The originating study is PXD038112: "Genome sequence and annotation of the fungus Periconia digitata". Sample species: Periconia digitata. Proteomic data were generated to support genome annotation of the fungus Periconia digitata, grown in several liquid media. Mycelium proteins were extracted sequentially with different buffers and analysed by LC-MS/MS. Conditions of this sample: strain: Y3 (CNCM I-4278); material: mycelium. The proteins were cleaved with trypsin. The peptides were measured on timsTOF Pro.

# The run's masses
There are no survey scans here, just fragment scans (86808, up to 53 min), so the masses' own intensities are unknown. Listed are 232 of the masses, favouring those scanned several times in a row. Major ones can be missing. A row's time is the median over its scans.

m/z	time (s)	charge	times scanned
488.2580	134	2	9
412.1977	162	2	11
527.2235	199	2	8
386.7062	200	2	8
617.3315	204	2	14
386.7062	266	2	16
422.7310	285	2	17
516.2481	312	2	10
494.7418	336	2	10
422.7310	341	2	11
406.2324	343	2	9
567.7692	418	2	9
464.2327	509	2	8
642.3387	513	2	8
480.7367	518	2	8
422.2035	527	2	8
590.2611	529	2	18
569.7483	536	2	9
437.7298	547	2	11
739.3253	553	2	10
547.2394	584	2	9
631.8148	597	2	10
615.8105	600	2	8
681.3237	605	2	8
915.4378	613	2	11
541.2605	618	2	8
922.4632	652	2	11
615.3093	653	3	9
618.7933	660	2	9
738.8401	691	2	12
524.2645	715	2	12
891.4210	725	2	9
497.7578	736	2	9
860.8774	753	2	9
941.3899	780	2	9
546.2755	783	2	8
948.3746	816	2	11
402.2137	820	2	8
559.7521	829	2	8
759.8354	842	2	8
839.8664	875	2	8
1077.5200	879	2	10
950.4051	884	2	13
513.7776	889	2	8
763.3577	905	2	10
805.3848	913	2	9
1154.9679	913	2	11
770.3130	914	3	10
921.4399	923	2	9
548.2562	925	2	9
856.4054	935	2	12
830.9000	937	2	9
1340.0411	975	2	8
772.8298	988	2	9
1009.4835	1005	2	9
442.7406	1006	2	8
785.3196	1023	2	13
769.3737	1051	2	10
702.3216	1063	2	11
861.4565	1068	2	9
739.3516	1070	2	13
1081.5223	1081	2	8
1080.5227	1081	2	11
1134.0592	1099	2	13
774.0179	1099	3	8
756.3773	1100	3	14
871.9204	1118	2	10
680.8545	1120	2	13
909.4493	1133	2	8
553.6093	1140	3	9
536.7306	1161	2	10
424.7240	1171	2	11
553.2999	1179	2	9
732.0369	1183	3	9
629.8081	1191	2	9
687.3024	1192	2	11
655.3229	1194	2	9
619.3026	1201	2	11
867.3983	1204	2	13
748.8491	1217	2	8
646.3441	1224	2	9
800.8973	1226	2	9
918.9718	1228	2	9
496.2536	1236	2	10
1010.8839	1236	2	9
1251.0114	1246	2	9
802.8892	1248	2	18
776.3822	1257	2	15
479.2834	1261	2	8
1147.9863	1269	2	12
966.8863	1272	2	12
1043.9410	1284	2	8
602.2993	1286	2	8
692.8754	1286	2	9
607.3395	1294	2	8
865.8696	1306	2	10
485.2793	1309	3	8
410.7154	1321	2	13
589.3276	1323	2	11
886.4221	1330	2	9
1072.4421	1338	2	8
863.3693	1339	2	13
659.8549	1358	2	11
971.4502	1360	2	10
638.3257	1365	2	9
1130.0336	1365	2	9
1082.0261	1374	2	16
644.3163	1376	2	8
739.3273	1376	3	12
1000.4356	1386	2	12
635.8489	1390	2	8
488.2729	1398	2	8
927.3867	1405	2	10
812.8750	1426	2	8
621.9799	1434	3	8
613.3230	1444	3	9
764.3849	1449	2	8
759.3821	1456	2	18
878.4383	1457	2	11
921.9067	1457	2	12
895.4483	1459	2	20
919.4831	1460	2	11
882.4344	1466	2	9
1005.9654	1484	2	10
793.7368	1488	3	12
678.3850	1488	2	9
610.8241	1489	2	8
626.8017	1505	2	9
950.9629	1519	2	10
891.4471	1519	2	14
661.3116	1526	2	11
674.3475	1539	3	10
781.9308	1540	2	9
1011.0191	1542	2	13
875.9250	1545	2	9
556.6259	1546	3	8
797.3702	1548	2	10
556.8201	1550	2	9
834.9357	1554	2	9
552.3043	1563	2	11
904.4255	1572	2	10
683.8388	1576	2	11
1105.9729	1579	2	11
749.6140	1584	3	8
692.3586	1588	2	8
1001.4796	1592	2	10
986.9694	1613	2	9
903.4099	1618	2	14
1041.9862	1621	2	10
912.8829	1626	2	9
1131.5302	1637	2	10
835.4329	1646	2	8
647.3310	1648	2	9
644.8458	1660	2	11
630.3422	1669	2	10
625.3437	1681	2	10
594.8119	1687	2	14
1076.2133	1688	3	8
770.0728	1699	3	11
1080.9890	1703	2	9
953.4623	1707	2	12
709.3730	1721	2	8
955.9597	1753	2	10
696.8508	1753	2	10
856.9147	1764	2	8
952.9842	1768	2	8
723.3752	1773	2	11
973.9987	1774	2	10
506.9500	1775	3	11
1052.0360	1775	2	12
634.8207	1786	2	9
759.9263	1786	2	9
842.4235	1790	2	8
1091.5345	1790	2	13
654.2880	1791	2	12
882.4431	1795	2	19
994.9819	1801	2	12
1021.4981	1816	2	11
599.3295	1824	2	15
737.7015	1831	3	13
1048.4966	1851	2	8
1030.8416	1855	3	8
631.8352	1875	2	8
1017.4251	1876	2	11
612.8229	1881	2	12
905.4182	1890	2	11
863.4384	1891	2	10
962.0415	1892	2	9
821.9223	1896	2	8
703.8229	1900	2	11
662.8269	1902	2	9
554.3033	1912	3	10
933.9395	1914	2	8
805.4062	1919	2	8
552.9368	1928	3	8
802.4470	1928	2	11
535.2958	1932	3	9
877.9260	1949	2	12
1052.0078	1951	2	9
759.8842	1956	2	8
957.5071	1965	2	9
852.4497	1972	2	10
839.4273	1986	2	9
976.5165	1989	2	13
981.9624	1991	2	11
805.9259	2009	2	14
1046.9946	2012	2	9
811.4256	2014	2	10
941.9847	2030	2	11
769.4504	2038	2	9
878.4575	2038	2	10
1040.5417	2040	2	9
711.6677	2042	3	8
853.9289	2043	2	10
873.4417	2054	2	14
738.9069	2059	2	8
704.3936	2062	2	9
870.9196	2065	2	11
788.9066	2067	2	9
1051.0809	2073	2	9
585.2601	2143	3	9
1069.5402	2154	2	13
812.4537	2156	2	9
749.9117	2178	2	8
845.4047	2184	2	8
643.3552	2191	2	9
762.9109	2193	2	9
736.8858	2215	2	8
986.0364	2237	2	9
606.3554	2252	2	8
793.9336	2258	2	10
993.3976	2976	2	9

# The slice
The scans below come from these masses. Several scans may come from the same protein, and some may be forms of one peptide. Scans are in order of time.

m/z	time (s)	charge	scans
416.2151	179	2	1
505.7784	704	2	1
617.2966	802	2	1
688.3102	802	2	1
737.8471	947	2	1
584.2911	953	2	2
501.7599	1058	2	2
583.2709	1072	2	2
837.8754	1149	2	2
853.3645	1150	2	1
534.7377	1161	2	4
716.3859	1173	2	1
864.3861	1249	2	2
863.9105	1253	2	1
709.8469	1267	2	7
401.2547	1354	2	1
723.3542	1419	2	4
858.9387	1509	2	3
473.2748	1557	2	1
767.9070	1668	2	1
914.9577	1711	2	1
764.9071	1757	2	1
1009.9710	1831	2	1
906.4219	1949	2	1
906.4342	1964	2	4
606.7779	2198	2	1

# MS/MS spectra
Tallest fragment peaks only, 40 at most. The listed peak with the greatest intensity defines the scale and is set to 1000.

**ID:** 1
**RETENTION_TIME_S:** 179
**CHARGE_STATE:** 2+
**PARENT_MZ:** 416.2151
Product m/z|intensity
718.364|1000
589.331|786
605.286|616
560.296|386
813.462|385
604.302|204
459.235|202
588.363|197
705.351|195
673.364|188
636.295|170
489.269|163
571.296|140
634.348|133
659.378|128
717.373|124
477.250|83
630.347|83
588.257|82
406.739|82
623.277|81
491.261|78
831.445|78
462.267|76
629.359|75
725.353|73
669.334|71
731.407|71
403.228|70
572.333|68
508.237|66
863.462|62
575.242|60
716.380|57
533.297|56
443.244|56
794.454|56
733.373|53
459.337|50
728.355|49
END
Peak labels: no ion series assigned
Proposed peptides: unassigned

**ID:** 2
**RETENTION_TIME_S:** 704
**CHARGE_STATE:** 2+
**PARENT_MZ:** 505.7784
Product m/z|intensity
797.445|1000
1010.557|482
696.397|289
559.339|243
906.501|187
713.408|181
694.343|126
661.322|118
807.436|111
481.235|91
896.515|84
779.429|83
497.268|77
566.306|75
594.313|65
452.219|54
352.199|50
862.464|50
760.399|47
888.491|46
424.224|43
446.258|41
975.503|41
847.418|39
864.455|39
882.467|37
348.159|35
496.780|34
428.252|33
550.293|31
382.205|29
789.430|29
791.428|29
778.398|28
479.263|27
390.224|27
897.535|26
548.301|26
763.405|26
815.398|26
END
Peak labels:
y4: 446.258
y5 +I: 559.339
y6 +H: 696.397
y7 +T: 797.445
y8 +V: 896.515
b4: 452.219
b6 +IE: 694.343
b7 +L: 807.436
b8 +G: 864.455
y4-H2O: 428.252
y7-H2O: 779.429
y7-H2O 2+: 390.224
b7-H2O: 789.430
b8-NH3: 847.418
a4: 424.224
prec-H2O 2+: 496.780
prec-NH3 2+: 497.268
prec: 1010.557
int. THIE: 481.235
Proposed peptides:
#1 NVTHIELGK, high
Source protein: AB hydrolase-1 domain-containing protein (PDIGIT_LOCUS7561, A0A9W4UEL2)

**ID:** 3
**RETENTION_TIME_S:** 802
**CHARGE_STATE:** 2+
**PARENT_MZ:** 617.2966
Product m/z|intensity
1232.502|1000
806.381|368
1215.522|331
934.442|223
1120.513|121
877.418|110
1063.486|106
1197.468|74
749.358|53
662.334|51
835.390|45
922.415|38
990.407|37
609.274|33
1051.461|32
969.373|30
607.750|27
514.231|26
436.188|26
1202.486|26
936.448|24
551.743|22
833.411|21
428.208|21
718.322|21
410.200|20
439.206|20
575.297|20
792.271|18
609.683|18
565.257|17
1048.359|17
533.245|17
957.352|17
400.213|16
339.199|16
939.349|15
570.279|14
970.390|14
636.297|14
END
Peak labels:
y5: 575.297
y6 +S: 662.334
y7 +S: 749.358
y8 +G: 806.381
y9 +A: 877.418
y9 2+: 439.206
y10 +G: 934.442
y11 +E: 1063.486
y12 +G: 1120.513
b5: 428.208
y12-H2O 2+: 551.743
b5-H2O: 410.200
a5: 400.213
Proposed peptides:
#1 LGEGAGSSLDEAK, high
Source protein: Large ribosomal subunit protein mL44 (PDIGIT_LOCUS4330, A0A9W4U8I9)
Probable co-eluting peptide: ALESAQSLC(+57.02)EK/2 at m/z 618.29, with y5 636.297, y7 835.390, y8 922.415, y9 1051.461

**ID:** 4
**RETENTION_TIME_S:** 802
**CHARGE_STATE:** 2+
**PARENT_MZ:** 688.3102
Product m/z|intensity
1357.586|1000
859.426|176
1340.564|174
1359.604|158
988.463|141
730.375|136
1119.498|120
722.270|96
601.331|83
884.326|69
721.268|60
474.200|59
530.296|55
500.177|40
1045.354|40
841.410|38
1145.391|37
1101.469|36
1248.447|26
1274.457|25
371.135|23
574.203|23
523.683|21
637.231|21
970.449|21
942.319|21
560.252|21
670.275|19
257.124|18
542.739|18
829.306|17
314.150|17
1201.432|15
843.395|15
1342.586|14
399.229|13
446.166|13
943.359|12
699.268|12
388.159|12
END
Peak labels:
y4: 530.296
y5 +A: 601.331
y6 +E: 730.375
y7 +E: 859.426
y8 +E: 988.463
y9 +M: 1119.498
y9 2+: 560.252
b2 +QQ: 257.124
b3 +M: 388.159
y3-NH3: 399.229
y7-H2O: 841.410
y8-H2O: 970.449
y9-H2O: 1101.469
b3-NH3: 371.135
b4-NH3: 500.177
b7-NH3: 829.306
b8-NH3: 943.359
Proposed peptides:
#1 QQMEEEANQLR, high
Source protein: RRM domain-containing protein (PDIGIT_LOCUS11520, A0A9W4XXS4)

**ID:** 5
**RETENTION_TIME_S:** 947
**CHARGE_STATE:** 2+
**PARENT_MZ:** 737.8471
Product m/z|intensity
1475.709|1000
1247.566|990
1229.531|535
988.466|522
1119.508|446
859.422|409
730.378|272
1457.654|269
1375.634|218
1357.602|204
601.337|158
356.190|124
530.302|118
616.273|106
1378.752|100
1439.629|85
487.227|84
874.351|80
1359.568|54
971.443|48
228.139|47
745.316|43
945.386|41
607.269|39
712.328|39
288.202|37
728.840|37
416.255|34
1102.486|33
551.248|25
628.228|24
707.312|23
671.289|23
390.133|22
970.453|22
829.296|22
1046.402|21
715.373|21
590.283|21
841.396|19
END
Relative to scan 4, this peptide measures about 99.07 Da heavier. Shared peaks include that scan's y4, y5, y6, y7, y8 and y9. Shifted by that mass: that scan's b2 to 356.190 (b3 here), b3 to 487.227 (b4 here).
Peak labels:
y2 +LR: 288.202
y3 +Q: 416.255
y4 +N: 530.302
y5 +A: 601.337
y6 +E: 730.378
y7 +E: 859.422
y8 +E: 988.466
y9 +M: 1119.508
y10 +Q: 1247.566
y11 +Q: 1375.634
b3 +VQQ: 356.190
b4 +M: 487.227
b5 +E: 616.273
b6 +E: 745.316
b7 +E: 874.351
b8 +A: 945.386
y7-H2O: 841.396
y8-H2O: 970.453
y8-NH3: 971.443
y9-NH3: 1102.486
y9-H2O 2+: 551.248
y10-H2O: 1229.531
y11-H2O: 1357.602
prec-H2O 2+: 728.840
int. MEE: 390.133
Proposed peptides:
#1 VQQMEEEANQLR, high
Source protein: RRM domain-containing protein (PDIGIT_LOCUS11520, A0A9W4XXS4)

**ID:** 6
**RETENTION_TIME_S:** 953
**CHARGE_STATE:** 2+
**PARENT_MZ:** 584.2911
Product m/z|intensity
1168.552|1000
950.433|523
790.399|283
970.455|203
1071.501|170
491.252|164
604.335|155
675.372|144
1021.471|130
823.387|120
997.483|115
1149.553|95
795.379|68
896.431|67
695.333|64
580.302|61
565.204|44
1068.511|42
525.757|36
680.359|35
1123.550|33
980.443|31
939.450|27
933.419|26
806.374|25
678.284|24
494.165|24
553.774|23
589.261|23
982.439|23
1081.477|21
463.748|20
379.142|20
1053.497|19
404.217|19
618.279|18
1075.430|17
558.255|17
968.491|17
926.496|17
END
Peak labels: no ion series assigned
Proposed peptides: unidentified

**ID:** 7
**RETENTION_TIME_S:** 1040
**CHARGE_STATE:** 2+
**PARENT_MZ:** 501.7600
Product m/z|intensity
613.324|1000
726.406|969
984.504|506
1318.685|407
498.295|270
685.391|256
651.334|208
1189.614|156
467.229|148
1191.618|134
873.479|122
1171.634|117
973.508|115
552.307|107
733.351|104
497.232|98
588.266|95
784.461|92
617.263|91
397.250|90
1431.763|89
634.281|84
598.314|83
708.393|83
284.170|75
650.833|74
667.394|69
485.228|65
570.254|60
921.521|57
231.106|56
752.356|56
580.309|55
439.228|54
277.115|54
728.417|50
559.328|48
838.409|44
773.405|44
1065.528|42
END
Peak labels:
y2 +HK: 284.170
y3 +L: 397.250
y4 +T: 498.295
y5 +D: 613.324
y6 +I: 726.406
y7 +F: 873.479
b2 +EF: 277.115
y6-H2O: 708.393
b5-H2O: 588.266
b7-H2O: 838.409
Proposed peptides:
#1 EFIDTLHK, high
Source protein: COP9 signalosome complex subunit 3 N-terminal helical repeats domain-containing protein (PDIGIT_LOCUS7715, A0A9W4UH73)
Probable co-eluting peptide: ALQDGPHVVVGTPGR/3 at m/z 501.60, with b5 485.228, y7 685.391, y8 784.461, y9 921.521, y14 1431.763

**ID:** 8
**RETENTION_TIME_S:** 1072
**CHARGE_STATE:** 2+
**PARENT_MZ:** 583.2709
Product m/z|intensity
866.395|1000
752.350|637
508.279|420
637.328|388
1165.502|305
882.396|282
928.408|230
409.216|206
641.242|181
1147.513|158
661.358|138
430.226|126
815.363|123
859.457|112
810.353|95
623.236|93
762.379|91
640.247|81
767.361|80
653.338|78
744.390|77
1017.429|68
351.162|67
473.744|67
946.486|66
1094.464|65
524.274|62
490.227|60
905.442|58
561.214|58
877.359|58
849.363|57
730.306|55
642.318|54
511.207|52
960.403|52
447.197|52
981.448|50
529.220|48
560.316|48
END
Peak labels:
y3 +AYR: 409.216
y4 +V: 508.279
y5 +E: 637.328
y6 +D: 752.350
y7 +N: 866.395
b5: 529.220
y7-NH3: 849.363
b5-H2O: 511.207
b6-H2O: 640.247
b6-NH3: 641.242
b8-H2O: 810.353
Proposed peptides:
#1 EGLNDEVAYR, high
Source protein: precorrin-2 dehydrogenase (PDIGIT_LOCUS4243, A0A9W4XN67)

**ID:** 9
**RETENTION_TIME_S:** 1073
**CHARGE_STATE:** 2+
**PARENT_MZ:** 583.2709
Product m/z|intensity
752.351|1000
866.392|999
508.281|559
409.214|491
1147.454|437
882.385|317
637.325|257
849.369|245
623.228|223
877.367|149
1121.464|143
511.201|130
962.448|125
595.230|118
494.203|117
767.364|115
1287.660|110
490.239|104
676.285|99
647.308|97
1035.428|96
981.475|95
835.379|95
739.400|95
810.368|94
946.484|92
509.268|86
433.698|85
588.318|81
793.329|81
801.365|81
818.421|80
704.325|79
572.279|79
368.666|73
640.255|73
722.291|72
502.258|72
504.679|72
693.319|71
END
Same precursor as scan 8 and at about the same time. The peaks in common include that scan's y3, y4, y5, y6 and y7.
Peak labels:
y3 +AYR: 409.214
y4 +V: 508.281
y5 +E: 637.325
y6 +D: 752.351
y7 +N: 866.392
y7 2+: 433.698
y8 2+ +L: 490.239
y7-NH3: 849.369
y8-NH3: 962.448
b6-H2O: 640.255
Proposed peptides:
#1 EGLNDEVAYR, high
Source protein: precorrin-2 dehydrogenase (PDIGIT_LOCUS4243, A0A9W4XN67)

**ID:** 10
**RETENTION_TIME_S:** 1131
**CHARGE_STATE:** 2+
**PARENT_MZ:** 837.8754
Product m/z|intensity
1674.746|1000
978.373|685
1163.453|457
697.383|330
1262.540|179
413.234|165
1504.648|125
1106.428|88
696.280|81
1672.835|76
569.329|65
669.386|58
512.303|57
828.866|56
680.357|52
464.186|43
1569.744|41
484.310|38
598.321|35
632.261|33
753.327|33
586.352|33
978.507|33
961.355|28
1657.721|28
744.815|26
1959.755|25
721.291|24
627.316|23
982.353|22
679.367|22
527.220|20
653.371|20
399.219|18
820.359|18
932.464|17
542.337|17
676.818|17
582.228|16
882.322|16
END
Peak labels:
y3 +C(+57.02)ER: 464.186
y5 +EQ: 721.291
y7 +PC(+57.02): 978.373
y8 +Q: 1106.428
y9 +G: 1163.453
y9 2+: 582.228
y10 +V: 1262.540
y11 2+ +E: 696.280
y12 +L: 1504.648
b4: 413.234
b5 +V: 512.303
b6 +G: 569.329
b7 +Q: 697.383
y7-NH3: 961.355
b7-H2O: 679.367
b7-NH3: 680.357
a5: 484.310
a7: 669.386
prec-H2O 2+: 828.866
prec: 1674.746
int. LEVG: 399.219
Proposed peptides:
#1 VALEVGQPC(+57.02)EQC(+57.02)ER, high
Source protein: Alcohol dehydrogenase-like N-terminal domain-containing protein (PDIGIT_LOCUS1293, A0A9W4XPW2)

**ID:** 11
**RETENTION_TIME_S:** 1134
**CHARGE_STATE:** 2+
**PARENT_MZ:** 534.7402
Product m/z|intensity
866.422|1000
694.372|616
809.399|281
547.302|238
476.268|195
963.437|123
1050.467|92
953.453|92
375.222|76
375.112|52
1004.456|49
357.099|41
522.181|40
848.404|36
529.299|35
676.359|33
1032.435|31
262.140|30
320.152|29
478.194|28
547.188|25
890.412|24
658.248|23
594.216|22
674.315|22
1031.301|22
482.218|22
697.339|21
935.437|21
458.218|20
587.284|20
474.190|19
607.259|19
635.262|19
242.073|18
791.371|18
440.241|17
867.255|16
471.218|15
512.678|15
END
Peak labels:
y7: 809.399
y8 +G: 866.422
y9 +S: 953.453
b5: 478.194
y8-H2O: 848.404
y9-H2O: 935.437
b3-H2O: 242.073
Proposed peptides:
#1 DSGAFEDISK, low
Source protein: Uncharacterized protein (PDIGIT_LOCUS6301, A0A9W4UBH8), if the peptide is right

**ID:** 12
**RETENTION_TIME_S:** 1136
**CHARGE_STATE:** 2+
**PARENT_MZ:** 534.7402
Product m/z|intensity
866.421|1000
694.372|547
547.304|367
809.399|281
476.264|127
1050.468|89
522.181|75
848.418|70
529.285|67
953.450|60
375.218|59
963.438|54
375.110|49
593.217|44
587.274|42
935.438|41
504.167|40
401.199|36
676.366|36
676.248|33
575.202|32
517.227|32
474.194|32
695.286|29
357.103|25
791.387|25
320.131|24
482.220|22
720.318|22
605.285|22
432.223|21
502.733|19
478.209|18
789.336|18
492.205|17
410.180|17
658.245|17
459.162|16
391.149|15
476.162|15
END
Peak labels:
y7: 809.399
y8 +G: 866.421
y9 +S: 953.450
y7-H2O: 791.387
y8-H2O: 848.418
y9-H2O: 935.438
Proposed peptides:
#1 DSGAFEDISK, very low
Source protein: Uncharacterized protein (PDIGIT_LOCUS6301, A0A9W4UBH8), if the peptide is right

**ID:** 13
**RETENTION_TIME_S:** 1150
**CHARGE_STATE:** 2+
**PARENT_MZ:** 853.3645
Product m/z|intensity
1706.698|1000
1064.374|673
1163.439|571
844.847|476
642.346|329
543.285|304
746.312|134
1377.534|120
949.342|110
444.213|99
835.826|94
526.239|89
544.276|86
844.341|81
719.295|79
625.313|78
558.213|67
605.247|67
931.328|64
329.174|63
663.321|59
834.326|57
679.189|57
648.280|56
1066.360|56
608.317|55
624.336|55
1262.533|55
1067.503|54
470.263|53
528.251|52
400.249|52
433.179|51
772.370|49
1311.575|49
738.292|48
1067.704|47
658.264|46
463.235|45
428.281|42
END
Peak labels:
y5: 605.247
y6 +N: 719.295
y7 +D: 834.326
y8 +D: 949.342
y9 +D: 1064.374
y10 +V: 1163.439
y11 +V: 1262.533
y12 +D: 1377.534
b4: 444.213
b5 +V: 543.285
b6 +V: 642.346
y8-H2O: 931.328
b6-H2O: 624.336
b6-NH3: 625.313
prec-H2O 2+: 844.341
prec-NH3 2+: 844.847
Proposed peptides:
#1 SQLDVVDDDNGEDER, fairly high
Source protein: Fe2OG dioxygenase domain-containing protein (PDIGIT_LOCUS3307, A0A9W4U7I4)

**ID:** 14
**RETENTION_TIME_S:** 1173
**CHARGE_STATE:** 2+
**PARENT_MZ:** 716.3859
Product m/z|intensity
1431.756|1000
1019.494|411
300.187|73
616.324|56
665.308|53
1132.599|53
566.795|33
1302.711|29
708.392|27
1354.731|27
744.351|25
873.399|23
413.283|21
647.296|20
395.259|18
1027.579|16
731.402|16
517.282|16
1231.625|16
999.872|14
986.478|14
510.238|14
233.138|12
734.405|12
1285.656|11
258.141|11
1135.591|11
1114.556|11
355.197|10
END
Peak labels:
y5: 665.308
y8 +PEK: 1019.494
y9 +L: 1132.599
y9 2+: 566.795
y10 +V: 1231.625
y10 2+: 616.324
b3 +SLV: 300.187
b4 +L: 413.283
b9: 1027.579
b11 +EE: 1285.656
y2-H2O: 258.141
y5-H2O: 647.296
y9-H2O: 1114.556
b4-H2O: 395.259
prec: 1431.756
int. PEK: 355.197
int. PEKPYE: 744.351
Proposed peptides:
#1 SLVLPEKPYEEK, high
Source protein: AB hydrolase-1 domain-containing protein (PDIGIT_LOCUS7561, A0A9W4UEL2)

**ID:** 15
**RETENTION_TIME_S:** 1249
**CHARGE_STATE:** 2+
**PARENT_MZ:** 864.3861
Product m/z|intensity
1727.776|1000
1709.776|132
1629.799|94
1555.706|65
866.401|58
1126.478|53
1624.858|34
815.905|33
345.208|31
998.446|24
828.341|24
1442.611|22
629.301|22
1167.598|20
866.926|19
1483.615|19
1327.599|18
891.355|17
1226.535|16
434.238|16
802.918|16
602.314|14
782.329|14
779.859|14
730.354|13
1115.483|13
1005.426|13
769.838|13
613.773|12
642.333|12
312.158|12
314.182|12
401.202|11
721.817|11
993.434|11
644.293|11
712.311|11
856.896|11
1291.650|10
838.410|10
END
Peak labels: no ion series assigned
Proposed peptides: not identified

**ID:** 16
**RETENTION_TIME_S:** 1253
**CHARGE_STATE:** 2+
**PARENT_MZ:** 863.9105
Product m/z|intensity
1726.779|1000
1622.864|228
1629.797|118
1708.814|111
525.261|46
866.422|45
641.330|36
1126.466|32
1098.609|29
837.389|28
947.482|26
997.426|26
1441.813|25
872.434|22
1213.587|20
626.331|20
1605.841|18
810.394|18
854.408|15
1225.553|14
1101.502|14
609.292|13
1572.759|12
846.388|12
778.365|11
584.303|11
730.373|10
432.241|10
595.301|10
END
Peak labels:
y4: 432.241
y5 +Y: 595.301
y7 +NQ: 837.389
y8 +C(+57.02): 997.426
y9 +E: 1126.466
y10 +V: 1225.553
prec: 1726.779
Proposed peptides:
#1 TALDTVEC(+57.02)NQYSPTK, fairly high
Source protein: Aminotransferase class I/classII large domain-containing protein (PDIGIT_LOCUS1369, A0A9W4XDY3)

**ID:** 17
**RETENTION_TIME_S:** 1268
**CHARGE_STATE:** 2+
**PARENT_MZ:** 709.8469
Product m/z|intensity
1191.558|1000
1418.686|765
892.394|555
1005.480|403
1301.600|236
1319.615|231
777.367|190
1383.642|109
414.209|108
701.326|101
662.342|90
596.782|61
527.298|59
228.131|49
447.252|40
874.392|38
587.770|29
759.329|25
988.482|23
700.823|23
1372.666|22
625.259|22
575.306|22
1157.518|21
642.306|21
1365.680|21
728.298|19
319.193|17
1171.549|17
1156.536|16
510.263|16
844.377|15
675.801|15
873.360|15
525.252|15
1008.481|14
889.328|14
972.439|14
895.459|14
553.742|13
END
Peak labels: no ion series assigned
Proposed peptides: unidentified

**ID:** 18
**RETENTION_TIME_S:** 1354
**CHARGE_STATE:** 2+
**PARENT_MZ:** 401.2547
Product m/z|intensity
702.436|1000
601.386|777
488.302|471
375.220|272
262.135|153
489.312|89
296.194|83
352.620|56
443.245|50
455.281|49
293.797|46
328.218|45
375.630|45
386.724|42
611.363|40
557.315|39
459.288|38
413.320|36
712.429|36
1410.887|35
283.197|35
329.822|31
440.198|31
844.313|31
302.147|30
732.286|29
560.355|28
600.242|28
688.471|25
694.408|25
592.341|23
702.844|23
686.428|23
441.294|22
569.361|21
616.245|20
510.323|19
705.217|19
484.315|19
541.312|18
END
Peak labels:
y2 +DK: 262.135
y3 +L: 375.220
y4 +L: 488.302
y5 +I: 601.386
y6 +T: 702.436
b3-H2O: 296.194
int. TIL: 328.218
int. ILLD: 455.281
Proposed peptides:
#1 VTILLDK, high
Source protein: RRM domain-containing protein (PDIGIT_LOCUS11520, A0A9W4XXS4)

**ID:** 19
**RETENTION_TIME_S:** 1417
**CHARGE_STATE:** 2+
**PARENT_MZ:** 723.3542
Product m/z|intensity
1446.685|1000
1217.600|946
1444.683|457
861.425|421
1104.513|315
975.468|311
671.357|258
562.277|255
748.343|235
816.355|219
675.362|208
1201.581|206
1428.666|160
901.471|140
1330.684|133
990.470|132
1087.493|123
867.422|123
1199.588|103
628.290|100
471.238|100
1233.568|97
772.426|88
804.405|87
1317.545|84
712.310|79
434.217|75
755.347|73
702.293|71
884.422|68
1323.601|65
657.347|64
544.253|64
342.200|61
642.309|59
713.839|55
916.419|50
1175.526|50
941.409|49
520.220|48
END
Peak labels:
y4: 434.217
y5 +Q: 562.277
y6 +I: 675.362
y7 +E: 804.405
y8 +G: 861.425
y9 +N: 975.468
y10 +E: 1104.513
y11 +L: 1217.600
y12 +I: 1330.684
b3 +DIL: 342.200
b4 +E: 471.238
b6 +NG: 642.309
b8 +EI: 884.422
y6-H2O: 657.347
y10-NH3: 1087.493
y10-NH3 2+: 544.253
y11-H2O: 1199.588
b8-NH3: 867.422
Proposed peptides:
#1 DILENGEIQTGEK, high
Source protein: Shwachman-Bodian-diamond syndrome protein (PDIGIT_LOCUS9667, A0A9W4UIZ2)

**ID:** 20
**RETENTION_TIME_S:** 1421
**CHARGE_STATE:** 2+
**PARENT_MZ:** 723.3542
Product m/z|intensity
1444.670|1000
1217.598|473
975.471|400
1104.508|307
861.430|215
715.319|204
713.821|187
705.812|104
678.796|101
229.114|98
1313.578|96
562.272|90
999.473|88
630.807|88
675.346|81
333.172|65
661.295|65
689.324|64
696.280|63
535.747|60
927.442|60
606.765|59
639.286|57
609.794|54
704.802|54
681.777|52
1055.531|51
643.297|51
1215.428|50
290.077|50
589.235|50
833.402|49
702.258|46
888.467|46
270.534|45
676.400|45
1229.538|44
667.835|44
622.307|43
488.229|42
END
Same precursor as scan 19 and at about the same time. Recurring here: that scan's y5, y8, y9, y10 and y11.
Peak labels:
y3 +GEK: 333.172
y5 +QT: 562.272
y8 +GEI: 861.430
y9 +N: 975.471
y9 2+: 488.229
y10 +E: 1104.508
y11 +L: 1217.598
b2 +DI: 229.114
Proposed peptides:
#1 DILENGEIQTGEK, high
Source protein: Shwachman-Bodian-diamond syndrome protein (PDIGIT_LOCUS9667, A0A9W4UIZ2)

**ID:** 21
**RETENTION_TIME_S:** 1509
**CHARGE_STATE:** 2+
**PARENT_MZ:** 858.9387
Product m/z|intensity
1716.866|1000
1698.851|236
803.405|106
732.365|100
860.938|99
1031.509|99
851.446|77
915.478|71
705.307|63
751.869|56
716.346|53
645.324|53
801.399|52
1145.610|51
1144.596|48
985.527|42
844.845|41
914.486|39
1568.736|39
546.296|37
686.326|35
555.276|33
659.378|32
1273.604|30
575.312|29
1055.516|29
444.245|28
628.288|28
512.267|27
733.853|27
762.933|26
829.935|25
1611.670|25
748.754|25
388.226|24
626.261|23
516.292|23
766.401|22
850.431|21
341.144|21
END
Peak labels: no ion series assigned
Proposed peptides: no peptide assigned

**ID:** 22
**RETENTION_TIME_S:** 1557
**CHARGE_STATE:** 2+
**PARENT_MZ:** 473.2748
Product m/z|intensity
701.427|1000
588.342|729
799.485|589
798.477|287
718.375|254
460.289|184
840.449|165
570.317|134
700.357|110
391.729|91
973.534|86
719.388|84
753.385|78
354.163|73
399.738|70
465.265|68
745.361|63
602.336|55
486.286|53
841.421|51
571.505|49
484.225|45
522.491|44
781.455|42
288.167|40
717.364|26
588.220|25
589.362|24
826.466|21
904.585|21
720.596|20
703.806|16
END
Peak labels:
y4: 460.289
y5 +Q: 588.342
y6 +L: 701.427
y7 +P: 798.477
y7 2+: 399.738
y7-NH3: 781.455
Proposed peptides:
#1 FPLQTLAR, high
Source protein: Large ribosomal subunit protein mL44 (PDIGIT_LOCUS4330, A0A9W4U8I9)

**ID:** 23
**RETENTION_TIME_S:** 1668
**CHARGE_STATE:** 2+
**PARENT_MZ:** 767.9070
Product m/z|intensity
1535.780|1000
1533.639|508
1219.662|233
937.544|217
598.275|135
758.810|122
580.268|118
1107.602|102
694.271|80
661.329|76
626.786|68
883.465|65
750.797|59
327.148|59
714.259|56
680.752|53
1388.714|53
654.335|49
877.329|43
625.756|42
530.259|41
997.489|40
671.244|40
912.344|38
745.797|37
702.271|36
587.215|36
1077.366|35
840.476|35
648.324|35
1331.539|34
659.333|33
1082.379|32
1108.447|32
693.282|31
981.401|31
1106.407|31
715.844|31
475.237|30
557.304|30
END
Peak labels:
y9: 937.544
y12 +PNA: 1219.662
b6: 598.275
y13-NH3 2+: 659.333
b6-H2O: 580.268
Proposed peptides:
#1 LSDPNAPPTLPLSGR, low
Source protein: Fe2OG dioxygenase domain-containing protein (PDIGIT_LOCUS3307, A0A9W4U7I4), if the peptide is right

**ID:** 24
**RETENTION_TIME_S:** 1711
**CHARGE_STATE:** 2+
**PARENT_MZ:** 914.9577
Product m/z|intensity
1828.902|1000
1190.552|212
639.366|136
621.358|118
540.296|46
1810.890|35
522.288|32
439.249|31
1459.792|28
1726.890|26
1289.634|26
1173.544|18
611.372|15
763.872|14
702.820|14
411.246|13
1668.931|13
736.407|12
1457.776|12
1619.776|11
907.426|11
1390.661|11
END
Peak labels:
y11: 1190.552
y12 +V: 1289.634
y13 +T: 1390.661
b4: 439.249
b5 +T: 540.296
b6 +V: 639.366
b7 +P: 736.407
y11-NH3: 1173.544
b5-H2O: 522.288
b6-H2O: 621.358
a6: 611.372
prec: 1828.902
Proposed peptides:
#1 PLEVTVPSSTENELDAK, low
Source protein: Large ribosomal subunit protein mL44 (PDIGIT_LOCUS4330, A0A9W4U8I9), if the peptide is right

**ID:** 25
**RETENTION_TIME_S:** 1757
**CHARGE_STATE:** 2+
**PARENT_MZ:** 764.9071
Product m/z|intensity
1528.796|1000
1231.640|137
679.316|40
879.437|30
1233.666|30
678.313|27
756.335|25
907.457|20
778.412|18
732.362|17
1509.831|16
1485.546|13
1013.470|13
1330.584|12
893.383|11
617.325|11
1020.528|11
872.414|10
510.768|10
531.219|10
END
Peak labels:
y7: 778.412
y8 +E: 907.457
y11 +PVQ: 1231.640
Proposed peptides:
#1 TPVPVQEAAQSFVR, low
Source protein: Large ribosomal subunit protein mL44 (PDIGIT_LOCUS4330, A0A9W4U8I9), if the peptide is right

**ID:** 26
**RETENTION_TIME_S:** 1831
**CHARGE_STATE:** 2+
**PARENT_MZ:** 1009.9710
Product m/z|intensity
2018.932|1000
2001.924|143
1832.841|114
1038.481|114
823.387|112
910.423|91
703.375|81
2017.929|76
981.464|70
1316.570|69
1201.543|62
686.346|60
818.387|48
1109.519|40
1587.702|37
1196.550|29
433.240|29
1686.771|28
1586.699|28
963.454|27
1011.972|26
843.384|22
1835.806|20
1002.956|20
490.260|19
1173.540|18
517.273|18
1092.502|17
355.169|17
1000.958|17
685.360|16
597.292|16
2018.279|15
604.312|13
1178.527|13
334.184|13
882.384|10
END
Peak labels:
y3 +QAH: 355.169
y5 +EI: 597.292
y7 +PE: 823.387
y8 +S: 910.423
y11 +YGA: 1201.543
y12 +D: 1316.570
y15 +GNV: 1586.699
y16 2+ +V: 843.384
y17 +F: 1832.841
b4: 433.240
b5 +G: 490.260
b6 +N: 604.312
b7 +V: 703.375
b8 +D: 818.387
b9 +Y: 981.464
b10 +G: 1038.481
b11 +A: 1109.519
b12 +S: 1196.550
b7-H2O: 685.360
b7-NH3: 686.346
b9-H2O: 963.454
b11-NH3: 1092.502
b12-H2O: 1178.527
prec-H2O 2+: 1000.958
prec: 2018.932
y15 iso1: 1587.702
Proposed peptides:
#1 SVFVGNVDYGASPEEIQAH, high
Source protein: RRM domain-containing protein (PDIGIT_LOCUS11520, A0A9W4XXS4)

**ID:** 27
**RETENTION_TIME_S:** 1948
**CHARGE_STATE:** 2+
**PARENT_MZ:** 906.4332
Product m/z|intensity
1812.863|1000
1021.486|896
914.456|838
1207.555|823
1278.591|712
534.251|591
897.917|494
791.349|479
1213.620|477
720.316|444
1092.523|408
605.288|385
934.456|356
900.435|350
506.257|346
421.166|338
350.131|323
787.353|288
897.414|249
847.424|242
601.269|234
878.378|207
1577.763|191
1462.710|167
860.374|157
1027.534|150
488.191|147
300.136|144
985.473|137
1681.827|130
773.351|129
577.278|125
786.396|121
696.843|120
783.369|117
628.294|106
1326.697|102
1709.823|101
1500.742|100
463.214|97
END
Peak labels:
y7: 847.424
y8 +S: 934.456
y9 +S: 1021.486
y10 +A: 1092.523
y11 +D: 1207.555
y12 +A: 1278.591
y14 +AL: 1462.710
b3 +AYD: 350.131
b4 +A: 421.166
b5 +L: 534.251
b6 +A: 605.288
b7 +D: 720.316
b8 +A: 791.349
b9 +S: 878.378
b8-H2O: 773.351
b9-H2O: 860.374
a5: 506.257
prec-H2O 2+: 897.414
prec-NH3 2+: 897.917
int. YDAL: 463.214
Proposed peptides:
#1 AYDALADASSDFNNLPK, fairly high
Source protein: COP9 signalosome complex subunit 3 N-terminal helical repeats domain-containing protein (PDIGIT_LOCUS7715, A0A9W4UH73)

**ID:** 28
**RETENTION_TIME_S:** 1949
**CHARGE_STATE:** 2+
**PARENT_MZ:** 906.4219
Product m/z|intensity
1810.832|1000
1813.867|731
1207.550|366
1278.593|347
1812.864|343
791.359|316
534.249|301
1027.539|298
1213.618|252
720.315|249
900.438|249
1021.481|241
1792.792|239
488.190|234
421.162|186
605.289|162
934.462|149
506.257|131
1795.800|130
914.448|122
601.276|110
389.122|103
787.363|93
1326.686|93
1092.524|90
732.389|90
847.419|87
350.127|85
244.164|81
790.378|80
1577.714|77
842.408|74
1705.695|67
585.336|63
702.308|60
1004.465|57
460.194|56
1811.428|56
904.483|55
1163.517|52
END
Same precursor as scan 27 and at about the same time. Recurring here: scan 27's b7, b8, y7, y8, y9, y10, y11 and y12.
Peak labels:
y2 +PK: 244.164
y5 +NNL: 585.336
y6 +F: 732.389
y7 +D: 847.419
y8 +S: 934.462
y9 +S: 1021.481
y10 +A: 1092.524
y11 +D: 1207.550
y12 +A: 1278.593
y15 +DAL: 1577.714
b3 +AYD: 350.127
b4 +A: 421.162
b5 +L: 534.249
b6 +A: 605.289
b7 +D: 720.315
b8 +A: 791.359
y9-NH3: 1004.465
b7-H2O: 702.308
a5: 506.257
Proposed peptides:
#1 AYDALADASSDFNNLPK, high
Source protein: COP9 signalosome complex subunit 3 N-terminal helical repeats domain-containing protein (PDIGIT_LOCUS7715, A0A9W4UH73)

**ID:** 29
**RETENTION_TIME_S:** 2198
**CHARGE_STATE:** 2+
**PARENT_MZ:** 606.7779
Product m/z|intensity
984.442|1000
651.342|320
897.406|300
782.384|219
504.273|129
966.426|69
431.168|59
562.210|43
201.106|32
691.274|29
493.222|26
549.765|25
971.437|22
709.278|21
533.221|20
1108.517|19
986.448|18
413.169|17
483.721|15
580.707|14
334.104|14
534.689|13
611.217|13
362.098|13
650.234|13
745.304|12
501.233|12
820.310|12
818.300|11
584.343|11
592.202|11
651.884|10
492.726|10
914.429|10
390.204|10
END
Peak labels:
y4: 504.273
y5 +F: 651.342
y6 +M: 782.384
y7 +D: 897.406
y8 +S: 984.442
y8 2+: 492.726
b4: 431.168
b5 +M: 562.210
b6 +F: 709.278
y8-H2O: 966.426
y8-H2O 2+: 483.721
b4-H2O: 413.169
b6-H2O: 691.274
b7-H2O: 820.310
int. SDM: 334.104
Proposed peptides:
#1 DISDMFELSR, high
Source protein: Fe2OG dioxygenase domain-containing protein (PDIGIT_LOCUS14460, A0A9W4US02)

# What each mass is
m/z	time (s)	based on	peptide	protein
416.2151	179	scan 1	unlabelled	-
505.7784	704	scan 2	NVTHIELGK	AB hydrolase-1 domain-containing protein (A0A9W4UEL2)
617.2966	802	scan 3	LGEGAGSSLDEAK	Large ribosomal subunit protein mL44 (A0A9W4U8I9)
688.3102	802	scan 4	QQMEEEANQLR	RRM domain-containing protein (A0A9W4XXS4)
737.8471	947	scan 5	VQQMEEEANQLR	RRM domain-containing protein (A0A9W4XXS4)
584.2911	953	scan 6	unlabelled	-
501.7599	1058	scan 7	EFIDTLHK	COP9 signalosome complex subunit 3 N-terminal helical repeats domain-containing protein (A0A9W4UH73)
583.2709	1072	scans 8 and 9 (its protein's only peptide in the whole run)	EGLNDEVAYR	precorrin-2 dehydrogenase (A0A9W4XN67) (rests on one peptide)
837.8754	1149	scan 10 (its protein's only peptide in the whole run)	VALEVGQPC(+57.02)EQC(+57.02)ER	Alcohol dehydrogenase-like N-terminal domain-containing protein (A0A9W4XPW2) (rests on one peptide)
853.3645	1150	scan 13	SQLDVVDDDNGEDER	Fe2OG dioxygenase domain-containing protein (A0A9W4U7I4)
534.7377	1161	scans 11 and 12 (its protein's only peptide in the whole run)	DSGAFEDISK (uncertain)	Uncharacterized protein (A0A9W4UBH8), if the peptide is right (rests on one peptide)
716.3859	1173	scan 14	SLVLPEKPYEEK	AB hydrolase-1 domain-containing protein (A0A9W4UEL2)
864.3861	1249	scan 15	unlabelled	-
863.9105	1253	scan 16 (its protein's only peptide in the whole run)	TALDTVEC(+57.02)NQYSPTK	Aminotransferase class I/classII large domain-containing protein (A0A9W4XDY3) (rests on one peptide)
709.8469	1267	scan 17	unlabelled	-
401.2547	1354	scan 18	VTILLDK	RRM domain-containing protein (A0A9W4XXS4)
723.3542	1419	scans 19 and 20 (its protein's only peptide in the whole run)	DILENGEIQTGEK	Shwachman-Bodian-diamond syndrome protein (A0A9W4UIZ2) (rests on one peptide)
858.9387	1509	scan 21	unlabelled	-
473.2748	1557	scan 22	FPLQTLAR	Large ribosomal subunit protein mL44 (A0A9W4U8I9)
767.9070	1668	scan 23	LSDPNAPPTLPLSGR (only a guess)	Fe2OG dioxygenase domain-containing protein (A0A9W4U7I4), if the peptide is right
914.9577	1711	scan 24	PLEVTVPSSTENELDAK (uncertain)	Large ribosomal subunit protein mL44 (A0A9W4U8I9), if the peptide is right
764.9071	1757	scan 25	TPVPVQEAAQSFVR (uncertain)	Large ribosomal subunit protein mL44 (A0A9W4U8I9), if the peptide is right
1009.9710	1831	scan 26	SVFVGNVDYGASPEEIQAH	RRM domain-containing protein (A0A9W4XXS4)
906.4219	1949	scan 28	AYDALADASSDFNNLPK	COP9 signalosome complex subunit 3 N-terminal helical repeats domain-containing protein (A0A9W4UH73)
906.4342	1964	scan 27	AYDALADASSDFNNLPK	COP9 signalosome complex subunit 3 N-terminal helical repeats domain-containing protein (A0A9W4UH73)
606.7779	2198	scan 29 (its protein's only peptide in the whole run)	DISDMFELSR	Fe2OG dioxygenase domain-containing protein (A0A9W4US02) (rests on one peptide)

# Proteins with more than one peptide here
- Scans 2 and 14: 2 peptides of AB hydrolase-1 domain-containing protein (PDIGIT_LOCUS7561, A0A9W4UEL2). These scans cover residues 418-429 and 493-501 of its 528 residues.
- Scans 3 and 22: 2 peptides of Large ribosomal subunit protein mL44 (PDIGIT_LOCUS4330, A0A9W4U8I9). These scans cover residues 176-183 and 414-426 of its 472 residues. Scans 24 and 25 may belong here too.
- Scans 4, 5, 18 and 26: 4 peptides of RRM domain-containing protein (PDIGIT_LOCUS11520, A0A9W4XXS4). These scans cover residues 36-47, 71-89 and 99-105 of its 201 residues.
- Scans 7, 27 and 28: 2 peptides of COP9 signalosome complex subunit 3 N-terminal helical repeats domain-containing protein (PDIGIT_LOCUS7715, A0A9W4UH73). These scans cover residues 31-38 and 334-350 of its 379 residues.